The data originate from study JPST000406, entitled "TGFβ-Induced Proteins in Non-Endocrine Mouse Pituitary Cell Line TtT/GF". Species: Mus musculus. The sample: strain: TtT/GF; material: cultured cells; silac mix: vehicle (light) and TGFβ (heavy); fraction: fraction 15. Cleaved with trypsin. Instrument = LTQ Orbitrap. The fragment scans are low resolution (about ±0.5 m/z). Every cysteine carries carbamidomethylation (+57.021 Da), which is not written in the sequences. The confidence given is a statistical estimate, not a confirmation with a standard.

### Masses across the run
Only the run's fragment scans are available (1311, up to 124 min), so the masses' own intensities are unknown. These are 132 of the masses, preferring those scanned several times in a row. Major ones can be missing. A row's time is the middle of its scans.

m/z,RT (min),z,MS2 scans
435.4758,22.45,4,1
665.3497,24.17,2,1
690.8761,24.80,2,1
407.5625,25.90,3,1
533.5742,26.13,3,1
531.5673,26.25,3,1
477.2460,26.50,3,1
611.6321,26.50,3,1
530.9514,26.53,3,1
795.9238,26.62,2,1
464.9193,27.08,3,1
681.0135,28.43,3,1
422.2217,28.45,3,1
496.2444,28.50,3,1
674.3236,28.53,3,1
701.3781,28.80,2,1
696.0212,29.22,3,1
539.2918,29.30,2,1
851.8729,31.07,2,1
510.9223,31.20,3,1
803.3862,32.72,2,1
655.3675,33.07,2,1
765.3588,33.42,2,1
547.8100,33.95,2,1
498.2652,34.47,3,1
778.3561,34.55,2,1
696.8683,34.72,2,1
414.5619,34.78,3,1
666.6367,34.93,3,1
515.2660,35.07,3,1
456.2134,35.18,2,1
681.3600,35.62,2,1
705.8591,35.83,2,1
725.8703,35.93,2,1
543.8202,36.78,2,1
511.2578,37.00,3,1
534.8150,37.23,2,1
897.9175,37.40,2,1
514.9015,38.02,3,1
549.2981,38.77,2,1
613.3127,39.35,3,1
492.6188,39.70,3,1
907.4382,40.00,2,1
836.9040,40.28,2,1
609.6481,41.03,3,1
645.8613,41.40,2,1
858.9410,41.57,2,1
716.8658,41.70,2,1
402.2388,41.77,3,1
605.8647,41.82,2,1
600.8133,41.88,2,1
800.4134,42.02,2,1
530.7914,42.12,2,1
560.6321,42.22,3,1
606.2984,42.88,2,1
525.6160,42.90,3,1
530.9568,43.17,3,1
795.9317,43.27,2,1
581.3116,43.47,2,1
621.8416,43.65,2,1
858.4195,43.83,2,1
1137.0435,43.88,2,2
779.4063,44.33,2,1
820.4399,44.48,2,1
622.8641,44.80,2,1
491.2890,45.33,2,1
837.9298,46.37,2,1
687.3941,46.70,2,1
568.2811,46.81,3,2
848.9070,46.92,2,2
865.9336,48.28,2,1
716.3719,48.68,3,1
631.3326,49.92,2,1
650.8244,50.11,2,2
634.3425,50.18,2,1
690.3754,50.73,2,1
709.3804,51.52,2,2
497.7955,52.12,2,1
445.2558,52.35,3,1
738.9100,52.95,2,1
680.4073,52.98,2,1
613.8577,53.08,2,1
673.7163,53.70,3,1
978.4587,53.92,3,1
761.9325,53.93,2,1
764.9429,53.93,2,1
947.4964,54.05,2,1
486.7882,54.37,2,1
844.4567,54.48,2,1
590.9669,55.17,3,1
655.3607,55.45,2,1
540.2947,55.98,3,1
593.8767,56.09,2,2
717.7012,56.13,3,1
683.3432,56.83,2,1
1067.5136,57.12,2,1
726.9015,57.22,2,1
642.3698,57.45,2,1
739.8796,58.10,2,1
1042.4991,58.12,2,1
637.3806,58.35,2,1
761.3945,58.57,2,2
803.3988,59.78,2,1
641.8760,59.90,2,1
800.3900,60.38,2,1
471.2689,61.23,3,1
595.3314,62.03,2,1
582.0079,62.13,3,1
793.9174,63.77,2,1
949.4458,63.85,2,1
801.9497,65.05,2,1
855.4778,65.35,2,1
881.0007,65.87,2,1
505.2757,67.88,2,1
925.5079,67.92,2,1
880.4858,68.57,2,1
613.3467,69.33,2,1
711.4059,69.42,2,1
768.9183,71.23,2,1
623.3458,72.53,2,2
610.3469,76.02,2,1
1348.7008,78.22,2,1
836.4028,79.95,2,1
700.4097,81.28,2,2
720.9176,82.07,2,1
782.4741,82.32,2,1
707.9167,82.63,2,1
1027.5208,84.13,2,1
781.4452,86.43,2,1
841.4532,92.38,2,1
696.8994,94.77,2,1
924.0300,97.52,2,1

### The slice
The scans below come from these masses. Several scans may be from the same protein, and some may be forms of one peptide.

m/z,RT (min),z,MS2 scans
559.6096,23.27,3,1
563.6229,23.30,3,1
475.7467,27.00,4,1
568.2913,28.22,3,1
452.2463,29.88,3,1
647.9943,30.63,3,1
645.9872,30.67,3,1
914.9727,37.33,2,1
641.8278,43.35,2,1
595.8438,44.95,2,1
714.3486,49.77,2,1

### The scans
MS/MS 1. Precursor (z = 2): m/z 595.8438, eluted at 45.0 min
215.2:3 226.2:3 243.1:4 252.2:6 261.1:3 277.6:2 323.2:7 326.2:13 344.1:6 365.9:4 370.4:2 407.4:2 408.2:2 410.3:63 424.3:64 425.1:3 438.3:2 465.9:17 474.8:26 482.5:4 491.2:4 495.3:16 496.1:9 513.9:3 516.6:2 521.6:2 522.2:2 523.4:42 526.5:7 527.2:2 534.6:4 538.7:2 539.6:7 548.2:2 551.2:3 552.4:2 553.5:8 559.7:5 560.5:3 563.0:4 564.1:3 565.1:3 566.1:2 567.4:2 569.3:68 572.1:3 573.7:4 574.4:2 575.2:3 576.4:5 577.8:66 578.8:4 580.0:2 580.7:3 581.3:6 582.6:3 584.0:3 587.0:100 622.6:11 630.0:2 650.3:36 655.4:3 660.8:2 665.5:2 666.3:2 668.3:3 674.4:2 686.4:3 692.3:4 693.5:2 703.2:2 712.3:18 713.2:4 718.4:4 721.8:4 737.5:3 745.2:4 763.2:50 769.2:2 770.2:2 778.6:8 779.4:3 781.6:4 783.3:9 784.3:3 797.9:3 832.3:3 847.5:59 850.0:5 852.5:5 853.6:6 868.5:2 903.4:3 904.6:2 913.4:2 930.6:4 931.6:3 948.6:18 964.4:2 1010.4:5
Peak annotations: 252.2 = y2; 323.2 = y3; 410.3 = y4; 523.4 = y5; 622.6 = y6; 847.5 = y8; 424.3 = y8^2+; 948.6 = y9; 474.8 = y9^2+; 243.1 = b2; 344.1 = b3; 569.3 = b5; 668.3 = b6; 868.5 = b8; 930.6 = y9-H2O; 465.9 = y9-H2O^2+; 326.2 = b3-H2O; 650.3 = b6-H2O; 215.2 = a2; 587.0 = prec-H2O^2+
Top candidate: ELTPQVISAAR[Label:13C(6)]
Confidence: 99%

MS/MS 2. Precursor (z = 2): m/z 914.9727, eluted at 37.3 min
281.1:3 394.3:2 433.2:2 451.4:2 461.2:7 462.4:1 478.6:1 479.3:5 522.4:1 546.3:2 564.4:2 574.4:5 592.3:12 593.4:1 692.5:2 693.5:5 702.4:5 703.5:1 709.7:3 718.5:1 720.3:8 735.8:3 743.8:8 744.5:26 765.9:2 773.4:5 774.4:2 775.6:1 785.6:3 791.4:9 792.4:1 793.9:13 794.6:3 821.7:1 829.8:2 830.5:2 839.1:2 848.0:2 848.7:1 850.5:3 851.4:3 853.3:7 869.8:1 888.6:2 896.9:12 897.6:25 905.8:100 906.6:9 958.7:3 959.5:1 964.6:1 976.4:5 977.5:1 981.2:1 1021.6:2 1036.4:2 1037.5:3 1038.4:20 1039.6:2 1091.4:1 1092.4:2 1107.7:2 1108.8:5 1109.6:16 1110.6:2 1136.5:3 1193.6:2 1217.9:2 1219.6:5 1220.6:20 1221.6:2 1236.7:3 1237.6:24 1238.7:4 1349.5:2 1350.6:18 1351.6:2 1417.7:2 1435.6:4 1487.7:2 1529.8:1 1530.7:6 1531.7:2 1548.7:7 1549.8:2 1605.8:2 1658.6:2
Peak annotations: 281.1 = y3; 693.5 = y7; 853.3 = y8; 1038.4 = y10; 1109.6 = y11; 1237.6 = y12; 1350.6 = y13; 744.5 = y14^2+; 793.9 = y15^2+; 850.5 = y16^2+; 479.3 = b4; 592.3 = b5; 720.3 = b6; 791.4 = b7; 976.4 = b9; 1136.5 = b10; 1435.6 = b13; 1548.7 = b14; 1605.8 = b15; 1219.6 = y12-H2O; 1220.6 = y12-NH3; 461.2 = b4-H2O; 574.4 = b5-H2O; 702.4 = b6-H2O; 773.4 = b7-H2O; 830.5 = b8-H2O; 1417.7 = b13-H2O; 1530.7 = b14-H2O; 564.4 = a5; 905.8 = prec-H2O^2+; 462.4 = b4-H2O 13C; 593.4 = b5 13C; 792.4 = b7 13C; 977.5 = b9 13C; 1039.6 = y10 13C; 1110.6 = y11 13C; 1221.6 = y12-NH3 13C; 1238.7 = y12 13C; 1351.6 = y13 13C; 1549.8 = b14 13C
Top candidate: EIVHIQAGQCGNQIGAK[Label:13C(6)]
Confidence: 50%
Competing matches: EIVHLQAGQCGNQIGAK[Label:13C(6)] [50%]

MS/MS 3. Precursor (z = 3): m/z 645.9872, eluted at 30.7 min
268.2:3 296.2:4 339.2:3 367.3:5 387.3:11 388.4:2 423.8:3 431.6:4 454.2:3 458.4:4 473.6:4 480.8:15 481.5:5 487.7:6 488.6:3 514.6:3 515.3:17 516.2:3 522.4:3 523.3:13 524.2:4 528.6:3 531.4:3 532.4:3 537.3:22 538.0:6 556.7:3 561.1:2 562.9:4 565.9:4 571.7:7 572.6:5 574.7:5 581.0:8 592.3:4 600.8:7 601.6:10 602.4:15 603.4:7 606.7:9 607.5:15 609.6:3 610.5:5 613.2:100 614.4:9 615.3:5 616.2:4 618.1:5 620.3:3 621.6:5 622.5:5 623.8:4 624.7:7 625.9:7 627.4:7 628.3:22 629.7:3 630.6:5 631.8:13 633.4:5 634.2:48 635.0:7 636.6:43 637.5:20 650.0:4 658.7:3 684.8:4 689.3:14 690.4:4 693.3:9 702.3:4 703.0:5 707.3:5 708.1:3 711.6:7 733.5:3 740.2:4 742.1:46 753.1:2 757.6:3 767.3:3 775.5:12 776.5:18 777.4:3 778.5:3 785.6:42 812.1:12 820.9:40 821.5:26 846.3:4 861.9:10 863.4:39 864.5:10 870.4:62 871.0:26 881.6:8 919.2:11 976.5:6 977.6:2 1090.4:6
Peak annotations: 387.3 = y3; 458.4 = y4; 515.3 = y5; 602.4 = y6; 689.3 = y7; 776.5 = y8; 863.4 = y9; 976.5 = y10; 614.4 = y12^2+; 693.3 = y14^2+; 742.1 = y15^2+; 785.6 = y16^2+; 820.9 = y17^2+; 870.4 = y18^2+; 919.2 = y19^2+; 613.2 = y19^3+; 296.2 = b3; 367.3 = b4; 480.8 = b10^2+; 775.5 = b17^2+; 881.6 = b19^2+; 812.1 = y17-H2O^2+; 523.3 = a6; 388.4 = y3 13C; 516.2 = y5 13C; 603.4 = y6 13C; 690.4 = y7 13C; 777.4 = y8 13C; 864.5 = y9 13C; 977.6 = y10 13C
Top candidate: VPVASPSAHNISSSSGAPDR
Confidence: 99%

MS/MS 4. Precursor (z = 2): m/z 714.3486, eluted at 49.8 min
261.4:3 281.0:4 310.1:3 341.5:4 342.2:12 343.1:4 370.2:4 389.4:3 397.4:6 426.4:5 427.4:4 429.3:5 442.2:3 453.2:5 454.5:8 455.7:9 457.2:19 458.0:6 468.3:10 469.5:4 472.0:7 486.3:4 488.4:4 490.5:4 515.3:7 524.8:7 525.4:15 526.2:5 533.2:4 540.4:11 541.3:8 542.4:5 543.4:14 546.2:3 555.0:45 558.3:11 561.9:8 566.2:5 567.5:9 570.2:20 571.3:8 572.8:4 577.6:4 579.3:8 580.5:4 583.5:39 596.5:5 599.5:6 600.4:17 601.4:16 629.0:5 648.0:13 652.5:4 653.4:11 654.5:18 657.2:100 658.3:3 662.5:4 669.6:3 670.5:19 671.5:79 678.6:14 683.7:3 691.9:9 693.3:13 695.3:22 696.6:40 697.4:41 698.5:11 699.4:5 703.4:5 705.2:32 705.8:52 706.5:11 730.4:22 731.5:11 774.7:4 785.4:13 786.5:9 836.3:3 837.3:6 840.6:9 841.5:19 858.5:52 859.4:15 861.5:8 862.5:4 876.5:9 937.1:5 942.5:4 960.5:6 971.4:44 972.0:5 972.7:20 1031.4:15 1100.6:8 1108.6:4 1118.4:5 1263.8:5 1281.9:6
Peak annotations: 310.1 = y2; 397.4 = y3; 468.3 = y4; 567.5 = y5; 730.4 = y6; 858.5 = y7; 971.4 = y8; 1108.6 = y9; 555.0 = y9^2+; 583.5 = y10^2+; 657.2 = y11^2+; 457.2 = b4; 570.2 = b5; 861.5 = b7; 960.5 = b8; 1031.4 = b9; 1118.4 = b10; 942.5 = b8-H2O; 1100.6 = b10-H2O; 429.3 = a4; 705.8 = prec-H2O^2+; 469.5 = y4 13C; 571.3 = b5 13C; 731.5 = y6 13C; 859.4 = y7 13C; 862.5 = b7 13C
Top candidate: DFGHIQYVASYK
Confidence: 99%

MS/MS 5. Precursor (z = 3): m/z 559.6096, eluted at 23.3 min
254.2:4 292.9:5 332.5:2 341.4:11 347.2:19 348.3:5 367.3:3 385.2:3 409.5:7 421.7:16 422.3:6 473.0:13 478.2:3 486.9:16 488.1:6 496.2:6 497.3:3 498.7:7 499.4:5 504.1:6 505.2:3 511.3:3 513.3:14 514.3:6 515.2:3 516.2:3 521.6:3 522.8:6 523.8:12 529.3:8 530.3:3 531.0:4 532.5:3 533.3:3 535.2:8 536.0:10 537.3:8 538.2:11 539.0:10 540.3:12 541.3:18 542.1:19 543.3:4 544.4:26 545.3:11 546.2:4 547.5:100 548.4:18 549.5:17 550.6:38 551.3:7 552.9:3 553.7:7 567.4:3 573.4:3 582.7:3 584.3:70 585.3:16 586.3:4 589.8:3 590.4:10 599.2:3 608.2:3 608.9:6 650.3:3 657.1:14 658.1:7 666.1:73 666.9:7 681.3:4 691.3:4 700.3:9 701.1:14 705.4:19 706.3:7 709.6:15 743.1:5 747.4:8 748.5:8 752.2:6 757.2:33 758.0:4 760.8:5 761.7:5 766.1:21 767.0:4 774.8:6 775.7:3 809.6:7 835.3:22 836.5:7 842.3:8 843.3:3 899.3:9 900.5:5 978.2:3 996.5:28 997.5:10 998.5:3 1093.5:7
Peak annotations: 347.2 = y3; 590.4 = y5; 705.4 = y6; 842.3 = y7; 421.7 = y7^2+; 899.3 = y8; 996.5 = y9; 1093.5 = y10; 547.5 = y10^2+; 254.2 = b2; 385.2 = b3; 513.3 = b4; 584.3 = b5; 681.3 = b6; 341.4 = b6^2+; 486.9 = b9^2+; 544.4 = b10^2+; 666.1 = b12^2+; 709.6 = b13^2+; 766.1 = b14^2+; 496.2 = b4-NH3; 700.3 = b13-H2O^2+; 757.2 = b14-H2O^2+; 514.3 = b4 13C; 585.3 = b5 13C; 706.3 = y6 13C; 843.3 = y7 13C; 900.5 = y8 13C; 997.5 = y9 13C
Top candidate: RPMQAPPGHDQDSLK
Confidence: 99%

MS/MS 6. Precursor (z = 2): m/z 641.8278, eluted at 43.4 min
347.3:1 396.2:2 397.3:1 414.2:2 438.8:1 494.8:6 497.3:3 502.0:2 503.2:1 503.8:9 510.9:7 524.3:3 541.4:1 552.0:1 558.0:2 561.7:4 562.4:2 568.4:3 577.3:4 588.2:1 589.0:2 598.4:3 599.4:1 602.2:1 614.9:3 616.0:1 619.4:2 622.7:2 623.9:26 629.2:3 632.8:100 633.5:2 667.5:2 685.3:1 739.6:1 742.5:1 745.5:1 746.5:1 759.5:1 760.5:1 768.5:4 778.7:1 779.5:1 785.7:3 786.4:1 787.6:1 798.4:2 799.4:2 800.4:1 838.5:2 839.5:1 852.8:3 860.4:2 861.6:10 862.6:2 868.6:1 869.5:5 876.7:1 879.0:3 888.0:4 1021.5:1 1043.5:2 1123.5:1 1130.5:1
Peak annotations: 869.5 = y8; 503.8 = y9^2+; 577.3 = y10^2+; 568.4 = y10-H2O^2+; 598.4 = b5-H2O; 632.8 = prec-H2O^2+; 599.4 = b5-H2O 13C
Top candidate: EFHTTGLAWSK[Label:13C(6)]
Confidence: 99%

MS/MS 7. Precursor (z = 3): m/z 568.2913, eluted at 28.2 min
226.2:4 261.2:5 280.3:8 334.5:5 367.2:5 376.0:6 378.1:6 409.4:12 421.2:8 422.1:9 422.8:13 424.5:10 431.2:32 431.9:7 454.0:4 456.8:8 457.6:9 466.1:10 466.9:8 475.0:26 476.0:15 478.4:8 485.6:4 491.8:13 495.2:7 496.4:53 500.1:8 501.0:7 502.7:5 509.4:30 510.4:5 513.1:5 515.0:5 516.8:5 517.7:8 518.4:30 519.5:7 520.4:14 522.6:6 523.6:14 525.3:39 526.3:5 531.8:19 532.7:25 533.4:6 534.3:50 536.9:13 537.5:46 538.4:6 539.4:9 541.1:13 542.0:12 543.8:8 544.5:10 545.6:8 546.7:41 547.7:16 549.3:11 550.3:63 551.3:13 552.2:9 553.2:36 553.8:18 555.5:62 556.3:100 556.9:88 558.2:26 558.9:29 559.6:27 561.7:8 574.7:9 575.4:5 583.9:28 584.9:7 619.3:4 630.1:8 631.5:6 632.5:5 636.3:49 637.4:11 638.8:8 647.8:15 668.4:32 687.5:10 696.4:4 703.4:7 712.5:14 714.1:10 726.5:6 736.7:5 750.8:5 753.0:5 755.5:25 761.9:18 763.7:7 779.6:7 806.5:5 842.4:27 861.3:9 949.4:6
Peak annotations: 280.3 = y2; 409.4 = y3; 537.5 = y4; 668.4 = y5; 755.5 = y6; 842.4 = y7; 422.1 = y7^2+; 534.3 = y9^2+; 636.3 = b6; 431.2 = b8^2+; 475.0 = b9^2+; 518.4 = b10^2+; 583.9 = b11^2+; 647.8 = b12^2+; 712.5 = b13^2+; 761.9 = b14^2+; 520.4 = y4-NH3; 509.4 = b10-H2O^2+; 538.4 = y4 13C; 637.4 = b6 13C
Top candidate: VLHSQAPQSSMQEVR[Label:13C(6)]
Confidence: 99%

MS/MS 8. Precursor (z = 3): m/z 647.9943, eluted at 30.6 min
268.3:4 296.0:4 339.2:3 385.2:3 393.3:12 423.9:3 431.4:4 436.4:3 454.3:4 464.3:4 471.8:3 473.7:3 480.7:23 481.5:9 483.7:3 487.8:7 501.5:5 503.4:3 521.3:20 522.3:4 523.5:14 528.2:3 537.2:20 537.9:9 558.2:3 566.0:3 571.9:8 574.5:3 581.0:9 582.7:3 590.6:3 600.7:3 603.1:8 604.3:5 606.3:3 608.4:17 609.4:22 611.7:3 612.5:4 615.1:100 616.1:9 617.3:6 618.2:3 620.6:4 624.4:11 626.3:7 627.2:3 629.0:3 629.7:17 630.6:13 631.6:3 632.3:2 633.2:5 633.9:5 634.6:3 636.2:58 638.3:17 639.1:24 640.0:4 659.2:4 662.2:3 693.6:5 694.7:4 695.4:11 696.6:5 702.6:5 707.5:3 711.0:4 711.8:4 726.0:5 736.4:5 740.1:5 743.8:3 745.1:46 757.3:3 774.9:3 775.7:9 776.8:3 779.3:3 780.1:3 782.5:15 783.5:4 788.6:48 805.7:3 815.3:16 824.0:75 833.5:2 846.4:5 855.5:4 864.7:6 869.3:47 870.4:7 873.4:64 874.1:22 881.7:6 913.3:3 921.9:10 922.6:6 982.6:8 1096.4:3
Compared with scan 3, the neutral mass is about 6.02 Da heavier. Shared peaks include scan 3's b10^2+ and b17^2+. Shifted by that mass: scan 3's y3 to 393.3, y4 to 464.3, y5 to 521.3, y6 to 608.4, y7 to 695.4.
Peak annotations: 393.3 = y3; 464.3 = y4; 521.3 = y5; 608.4 = y6; 695.4 = y7; 782.5 = y8; 869.3 = y9; 982.6 = y10; 745.1 = y15^2+; 788.6 = y16^2+; 873.4 = y18^2+; 921.9 = y19^2+; 615.1 = y19^3+; 454.3 = b5; 846.4 = b9; 480.7 = b10^2+; 537.2 = b11^2+; 581.0 = b12^2+; 624.4 = b13^2+; 775.7 = b17^2+; 571.9 = b12-H2O^2+; 268.3 = a3; 824.0 = y17^2+ or b18^2+; 522.3 = y5 13C; 783.5 = y8 13C; 870.4 = y9 13C
Top candidate: VPVASPSAHNISSSSGAPDR[Label:13C(6)]
Confidence: 99%

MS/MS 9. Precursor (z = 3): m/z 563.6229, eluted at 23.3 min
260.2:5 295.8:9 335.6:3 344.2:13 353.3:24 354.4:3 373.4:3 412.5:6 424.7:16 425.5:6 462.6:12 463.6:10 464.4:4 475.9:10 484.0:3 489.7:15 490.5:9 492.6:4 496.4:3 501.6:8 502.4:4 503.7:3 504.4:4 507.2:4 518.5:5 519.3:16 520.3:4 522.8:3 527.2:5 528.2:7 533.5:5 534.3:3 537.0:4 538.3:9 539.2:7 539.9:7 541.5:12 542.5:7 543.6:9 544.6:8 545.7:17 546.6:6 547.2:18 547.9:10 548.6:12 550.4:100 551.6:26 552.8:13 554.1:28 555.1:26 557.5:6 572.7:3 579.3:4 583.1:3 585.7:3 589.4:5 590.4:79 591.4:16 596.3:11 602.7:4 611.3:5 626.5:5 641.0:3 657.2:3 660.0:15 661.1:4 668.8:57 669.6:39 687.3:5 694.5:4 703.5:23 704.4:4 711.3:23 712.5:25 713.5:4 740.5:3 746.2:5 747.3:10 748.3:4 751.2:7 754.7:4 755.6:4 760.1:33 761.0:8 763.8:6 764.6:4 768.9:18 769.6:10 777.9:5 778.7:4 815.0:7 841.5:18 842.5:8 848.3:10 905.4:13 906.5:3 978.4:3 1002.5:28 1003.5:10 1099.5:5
Peak annotations: 353.3 = y3; 596.3 = y5; 711.3 = y6; 848.3 = y7; 424.7 = y7^2+; 905.4 = y8; 1002.5 = y9; 550.4 = y10^2+; 260.2 = b2; 519.3 = b4; 590.4 = b5; 295.8 = b5^2+; 344.2 = b6^2+; 841.5 = b8; 489.7 = b9^2+; 547.2 = b10^2+; 668.8 = b12^2+; 712.5 = b13^2+; 768.9 = b14^2+; 579.3 = y5-NH3; 541.5 = y10-H2O^2+; 538.3 = b10-H2O^2+; 660.0 = b12-H2O^2+; 703.5 = b13-H2O^2+; 760.1 = b14-H2O^2+; 354.4 = y3 13C; 520.3 = b4 13C; 591.4 = b5 13C; 842.5 = b8 13C; 906.5 = y8 13C; 1003.5 = y9 13C
Top candidate: R[Label:13C(6)]PMQAPPGHDQDSLK[Label:13C(6)]
Confidence: 99%

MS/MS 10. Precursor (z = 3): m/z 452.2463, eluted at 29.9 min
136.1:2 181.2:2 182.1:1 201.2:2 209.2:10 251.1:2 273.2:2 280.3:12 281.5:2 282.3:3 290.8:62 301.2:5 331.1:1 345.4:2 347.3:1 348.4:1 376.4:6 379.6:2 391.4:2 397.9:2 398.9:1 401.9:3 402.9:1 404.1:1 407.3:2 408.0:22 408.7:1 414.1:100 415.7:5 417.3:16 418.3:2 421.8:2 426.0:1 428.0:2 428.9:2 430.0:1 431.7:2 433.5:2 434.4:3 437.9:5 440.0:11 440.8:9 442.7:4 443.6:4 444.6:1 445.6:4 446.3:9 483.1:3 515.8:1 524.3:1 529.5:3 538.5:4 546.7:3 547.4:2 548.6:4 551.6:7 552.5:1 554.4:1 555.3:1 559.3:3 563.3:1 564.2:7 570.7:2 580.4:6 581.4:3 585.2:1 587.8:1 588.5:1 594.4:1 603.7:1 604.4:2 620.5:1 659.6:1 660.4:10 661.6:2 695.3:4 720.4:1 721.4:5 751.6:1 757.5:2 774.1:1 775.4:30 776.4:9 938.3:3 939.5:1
Peak annotations: 417.3 = y3; 209.2 = y3^2+; 580.4 = y4; 290.8 = y4^2+; 695.3 = y5; 434.4 = y7^2+; 414.1 = y10^3+; 391.4 = b3; 559.3 = b5; 660.4 = b6; 775.4 = b7; 538.5 = b9^2+; 408.0 = y10-H2O^3+; 757.5 = b7-H2O; 201.2 = a2; 280.3 = y2 or b5^2+; 446.3 = prec-H2O^3+; 418.3 = y3 13C; 581.4 = y4 13C; 661.6 = b6 13C; 776.4 = b7 13C
Top candidate: DLR[Label:13C(6)]PATDYHVR[Label:13C(6)]
Confidence: 99%

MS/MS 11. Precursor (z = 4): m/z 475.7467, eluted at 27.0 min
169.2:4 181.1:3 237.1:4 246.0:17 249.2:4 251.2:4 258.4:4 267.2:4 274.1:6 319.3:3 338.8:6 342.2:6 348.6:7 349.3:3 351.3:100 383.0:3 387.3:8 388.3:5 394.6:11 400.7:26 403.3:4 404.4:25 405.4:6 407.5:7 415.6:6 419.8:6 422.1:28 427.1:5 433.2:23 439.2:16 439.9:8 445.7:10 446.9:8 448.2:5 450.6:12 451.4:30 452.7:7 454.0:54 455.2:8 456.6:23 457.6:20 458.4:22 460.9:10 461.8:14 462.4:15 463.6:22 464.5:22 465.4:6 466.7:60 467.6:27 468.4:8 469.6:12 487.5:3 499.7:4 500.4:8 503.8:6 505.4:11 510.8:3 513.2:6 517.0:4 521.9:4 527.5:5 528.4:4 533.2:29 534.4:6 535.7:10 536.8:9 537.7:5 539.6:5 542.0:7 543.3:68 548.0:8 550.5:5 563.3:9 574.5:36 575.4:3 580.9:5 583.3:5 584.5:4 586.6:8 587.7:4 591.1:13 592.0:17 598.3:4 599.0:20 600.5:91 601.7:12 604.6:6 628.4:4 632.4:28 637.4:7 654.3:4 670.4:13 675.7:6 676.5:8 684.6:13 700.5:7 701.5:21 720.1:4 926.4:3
Peak annotations: 181.1 = y1; 462.4 = y4; 533.2 = y5; 701.5 = y7; 351.3 = y7^2+; 451.4 = y9^2+; 632.4 = y13^2+; 422.1 = y13^3+; 505.4 = y15^3+; 543.3 = y16^3+; 274.1 = b2; 387.3 = b3; 637.4 = b5; 600.5 = b11^2+; 400.7 = b11^3+; 433.2 = b12^3+; 684.6 = b13^2+; 534.4 = y5 13C
Top candidate: CLLLHPAGHAEPAAGSHR[Label:13C(6)]
Confidence: 99%

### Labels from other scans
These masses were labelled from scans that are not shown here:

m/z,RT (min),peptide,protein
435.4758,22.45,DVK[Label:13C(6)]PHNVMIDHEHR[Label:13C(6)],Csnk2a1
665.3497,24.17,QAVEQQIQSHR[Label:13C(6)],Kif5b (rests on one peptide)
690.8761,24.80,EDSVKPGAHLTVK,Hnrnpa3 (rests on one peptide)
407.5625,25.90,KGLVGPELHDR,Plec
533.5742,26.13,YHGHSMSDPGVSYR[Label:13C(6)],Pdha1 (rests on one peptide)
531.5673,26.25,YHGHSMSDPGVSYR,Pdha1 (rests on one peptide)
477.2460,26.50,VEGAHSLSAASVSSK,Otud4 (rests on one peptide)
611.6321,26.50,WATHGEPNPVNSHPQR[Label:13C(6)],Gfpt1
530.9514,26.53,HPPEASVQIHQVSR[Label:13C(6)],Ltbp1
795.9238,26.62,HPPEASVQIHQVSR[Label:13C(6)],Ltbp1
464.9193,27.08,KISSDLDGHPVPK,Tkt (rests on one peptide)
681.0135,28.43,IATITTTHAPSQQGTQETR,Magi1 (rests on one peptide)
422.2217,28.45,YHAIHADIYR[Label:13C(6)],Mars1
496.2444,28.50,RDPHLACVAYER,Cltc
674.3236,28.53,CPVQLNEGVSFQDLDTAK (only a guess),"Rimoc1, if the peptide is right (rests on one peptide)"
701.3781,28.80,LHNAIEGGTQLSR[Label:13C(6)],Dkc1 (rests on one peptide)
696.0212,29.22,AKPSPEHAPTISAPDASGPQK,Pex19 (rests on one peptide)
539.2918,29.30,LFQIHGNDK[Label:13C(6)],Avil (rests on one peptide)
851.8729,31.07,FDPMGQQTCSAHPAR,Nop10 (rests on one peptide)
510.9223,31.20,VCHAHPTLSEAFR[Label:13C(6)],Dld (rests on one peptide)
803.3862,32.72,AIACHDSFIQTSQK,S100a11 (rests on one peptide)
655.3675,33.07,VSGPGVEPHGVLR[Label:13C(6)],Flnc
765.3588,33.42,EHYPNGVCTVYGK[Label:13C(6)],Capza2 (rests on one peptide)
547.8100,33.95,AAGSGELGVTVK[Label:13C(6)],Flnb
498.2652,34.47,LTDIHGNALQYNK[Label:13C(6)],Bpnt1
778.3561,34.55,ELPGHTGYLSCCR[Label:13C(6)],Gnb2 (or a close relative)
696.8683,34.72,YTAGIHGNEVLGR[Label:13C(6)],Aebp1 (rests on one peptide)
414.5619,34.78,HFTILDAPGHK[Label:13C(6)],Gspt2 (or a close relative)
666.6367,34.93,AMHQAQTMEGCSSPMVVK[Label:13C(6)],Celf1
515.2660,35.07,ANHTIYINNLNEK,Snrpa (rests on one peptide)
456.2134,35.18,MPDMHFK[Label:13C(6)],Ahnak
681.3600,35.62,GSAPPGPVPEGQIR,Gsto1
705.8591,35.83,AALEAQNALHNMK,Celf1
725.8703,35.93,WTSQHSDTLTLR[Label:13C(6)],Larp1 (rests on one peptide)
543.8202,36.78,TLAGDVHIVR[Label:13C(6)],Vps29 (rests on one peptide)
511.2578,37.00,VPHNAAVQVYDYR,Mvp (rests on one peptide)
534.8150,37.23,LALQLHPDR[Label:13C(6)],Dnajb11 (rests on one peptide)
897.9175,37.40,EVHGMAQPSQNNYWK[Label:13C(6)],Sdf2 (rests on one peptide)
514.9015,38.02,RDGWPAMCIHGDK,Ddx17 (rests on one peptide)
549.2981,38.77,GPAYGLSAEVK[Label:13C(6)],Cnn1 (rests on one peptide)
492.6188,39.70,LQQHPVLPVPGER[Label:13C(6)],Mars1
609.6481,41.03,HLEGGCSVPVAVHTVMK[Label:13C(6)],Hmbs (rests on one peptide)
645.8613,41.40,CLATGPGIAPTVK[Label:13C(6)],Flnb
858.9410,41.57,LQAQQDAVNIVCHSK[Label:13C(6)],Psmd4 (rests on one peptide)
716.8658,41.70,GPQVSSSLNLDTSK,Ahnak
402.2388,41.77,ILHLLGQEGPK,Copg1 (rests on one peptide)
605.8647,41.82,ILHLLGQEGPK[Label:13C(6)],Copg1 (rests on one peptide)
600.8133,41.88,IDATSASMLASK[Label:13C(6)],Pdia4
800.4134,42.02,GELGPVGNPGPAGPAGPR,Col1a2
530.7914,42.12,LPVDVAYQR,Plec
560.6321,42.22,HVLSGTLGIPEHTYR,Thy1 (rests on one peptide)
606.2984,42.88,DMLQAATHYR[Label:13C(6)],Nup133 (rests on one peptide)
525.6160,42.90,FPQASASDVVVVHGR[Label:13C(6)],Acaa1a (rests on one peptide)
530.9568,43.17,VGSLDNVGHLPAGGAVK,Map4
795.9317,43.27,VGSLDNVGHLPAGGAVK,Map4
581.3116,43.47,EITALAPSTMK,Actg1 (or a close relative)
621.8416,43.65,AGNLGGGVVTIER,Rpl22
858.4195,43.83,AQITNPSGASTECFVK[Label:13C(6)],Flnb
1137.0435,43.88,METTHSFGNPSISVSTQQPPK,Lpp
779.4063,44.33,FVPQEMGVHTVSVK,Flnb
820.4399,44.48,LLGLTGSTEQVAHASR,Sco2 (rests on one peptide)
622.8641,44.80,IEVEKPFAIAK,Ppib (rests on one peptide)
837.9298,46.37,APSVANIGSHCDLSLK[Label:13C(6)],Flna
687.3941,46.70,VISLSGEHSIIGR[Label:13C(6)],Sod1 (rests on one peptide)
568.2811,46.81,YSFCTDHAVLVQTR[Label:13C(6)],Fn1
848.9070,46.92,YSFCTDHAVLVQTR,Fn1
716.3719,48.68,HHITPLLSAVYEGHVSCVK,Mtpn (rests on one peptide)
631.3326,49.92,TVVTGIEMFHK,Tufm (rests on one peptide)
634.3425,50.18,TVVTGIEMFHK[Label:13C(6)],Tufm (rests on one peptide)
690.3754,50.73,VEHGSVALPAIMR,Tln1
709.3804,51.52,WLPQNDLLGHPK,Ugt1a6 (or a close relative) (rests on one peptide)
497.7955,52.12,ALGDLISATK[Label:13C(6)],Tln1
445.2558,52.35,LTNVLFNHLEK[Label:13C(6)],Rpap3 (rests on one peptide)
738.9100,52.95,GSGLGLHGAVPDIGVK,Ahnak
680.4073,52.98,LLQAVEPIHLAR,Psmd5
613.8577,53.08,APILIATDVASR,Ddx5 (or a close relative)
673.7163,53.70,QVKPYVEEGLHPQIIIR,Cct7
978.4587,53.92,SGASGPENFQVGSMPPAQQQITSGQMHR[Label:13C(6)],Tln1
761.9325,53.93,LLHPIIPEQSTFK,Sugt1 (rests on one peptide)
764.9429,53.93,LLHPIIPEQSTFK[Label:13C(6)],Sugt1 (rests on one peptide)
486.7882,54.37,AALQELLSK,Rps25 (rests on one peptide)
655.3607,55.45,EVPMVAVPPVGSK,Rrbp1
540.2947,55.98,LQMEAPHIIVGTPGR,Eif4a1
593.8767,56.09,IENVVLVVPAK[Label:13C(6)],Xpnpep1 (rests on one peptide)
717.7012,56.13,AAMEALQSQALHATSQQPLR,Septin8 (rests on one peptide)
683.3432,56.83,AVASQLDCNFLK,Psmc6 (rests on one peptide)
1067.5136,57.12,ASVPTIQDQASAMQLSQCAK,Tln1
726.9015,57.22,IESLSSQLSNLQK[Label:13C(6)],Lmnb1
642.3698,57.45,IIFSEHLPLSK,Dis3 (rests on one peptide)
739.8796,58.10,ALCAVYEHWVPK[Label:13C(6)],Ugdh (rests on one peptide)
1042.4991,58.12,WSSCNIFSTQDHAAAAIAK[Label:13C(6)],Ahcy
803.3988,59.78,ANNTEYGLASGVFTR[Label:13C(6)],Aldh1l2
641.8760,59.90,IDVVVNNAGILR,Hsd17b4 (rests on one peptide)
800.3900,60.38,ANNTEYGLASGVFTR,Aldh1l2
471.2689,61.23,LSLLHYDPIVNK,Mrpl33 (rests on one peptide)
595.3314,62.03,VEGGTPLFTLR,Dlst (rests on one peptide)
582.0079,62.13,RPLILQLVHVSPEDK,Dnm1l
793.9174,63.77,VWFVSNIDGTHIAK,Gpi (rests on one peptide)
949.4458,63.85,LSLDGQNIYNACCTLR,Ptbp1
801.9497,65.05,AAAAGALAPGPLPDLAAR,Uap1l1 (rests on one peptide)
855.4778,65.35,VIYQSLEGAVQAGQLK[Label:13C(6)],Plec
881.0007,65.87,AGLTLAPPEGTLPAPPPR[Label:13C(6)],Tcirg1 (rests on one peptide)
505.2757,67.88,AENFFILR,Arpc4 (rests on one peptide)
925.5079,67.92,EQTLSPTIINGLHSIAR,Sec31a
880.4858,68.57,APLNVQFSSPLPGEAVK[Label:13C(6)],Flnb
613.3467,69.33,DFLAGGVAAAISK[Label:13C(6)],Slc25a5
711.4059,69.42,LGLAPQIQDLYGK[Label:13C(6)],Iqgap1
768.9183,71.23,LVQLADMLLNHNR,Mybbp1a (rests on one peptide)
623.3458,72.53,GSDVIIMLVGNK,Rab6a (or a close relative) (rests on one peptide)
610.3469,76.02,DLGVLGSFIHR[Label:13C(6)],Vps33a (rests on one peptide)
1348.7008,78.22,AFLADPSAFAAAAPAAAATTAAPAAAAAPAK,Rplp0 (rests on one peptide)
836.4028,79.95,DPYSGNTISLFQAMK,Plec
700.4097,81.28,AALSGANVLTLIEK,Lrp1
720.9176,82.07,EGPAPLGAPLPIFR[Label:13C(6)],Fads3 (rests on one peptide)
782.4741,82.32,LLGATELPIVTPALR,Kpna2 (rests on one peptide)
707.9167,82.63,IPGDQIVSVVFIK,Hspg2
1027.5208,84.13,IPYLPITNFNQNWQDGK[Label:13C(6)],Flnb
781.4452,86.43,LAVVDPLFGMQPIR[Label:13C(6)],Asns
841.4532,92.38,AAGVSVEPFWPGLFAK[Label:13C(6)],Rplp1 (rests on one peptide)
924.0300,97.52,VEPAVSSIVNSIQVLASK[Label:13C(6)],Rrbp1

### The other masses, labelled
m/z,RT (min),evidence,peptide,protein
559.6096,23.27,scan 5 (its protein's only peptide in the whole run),RPMQAPPGHDQDSLK,Gopc (rests on one peptide)
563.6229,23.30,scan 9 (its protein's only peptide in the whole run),R[Label:13C(6)]PMQAPPGHDQDSLK[Label:13C(6)],Gopc (rests on one peptide)
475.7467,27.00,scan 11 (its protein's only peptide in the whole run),CLLLHPAGHAEPAAGSHR[Label:13C(6)],Wrnip1 (rests on one peptide)
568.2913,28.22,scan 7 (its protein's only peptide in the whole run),VLHSQAPQSSMQEVR[Label:13C(6)],Adck1 (rests on one peptide)
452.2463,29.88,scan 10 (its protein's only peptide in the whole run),DLR[Label:13C(6)]PATDYHVR[Label:13C(6)],Fndc3b (rests on one peptide)
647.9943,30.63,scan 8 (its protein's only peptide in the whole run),VPVASPSAHNISSSSGAPDR[Label:13C(6)],Mark2 (rests on one peptide)
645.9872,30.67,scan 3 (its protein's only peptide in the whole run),VPVASPSAHNISSSSGAPDR,Mark2 (rests on one peptide)
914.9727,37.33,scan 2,EIVHIQAGQCGNQIGAK[Label:13C(6)] (I or L uncertain),Tubb2a (or a close relative)
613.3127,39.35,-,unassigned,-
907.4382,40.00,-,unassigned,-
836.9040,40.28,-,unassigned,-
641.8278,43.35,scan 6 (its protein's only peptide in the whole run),EFHTTGLAWSK[Label:13C(6)],Cap1 (rests on one peptide)
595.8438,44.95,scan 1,ELTPQVISAAR[Label:13C(6)],Vcl
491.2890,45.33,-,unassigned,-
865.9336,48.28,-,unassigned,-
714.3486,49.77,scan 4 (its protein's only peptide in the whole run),DFGHIQYVASYK,Mfge8 (rests on one peptide)
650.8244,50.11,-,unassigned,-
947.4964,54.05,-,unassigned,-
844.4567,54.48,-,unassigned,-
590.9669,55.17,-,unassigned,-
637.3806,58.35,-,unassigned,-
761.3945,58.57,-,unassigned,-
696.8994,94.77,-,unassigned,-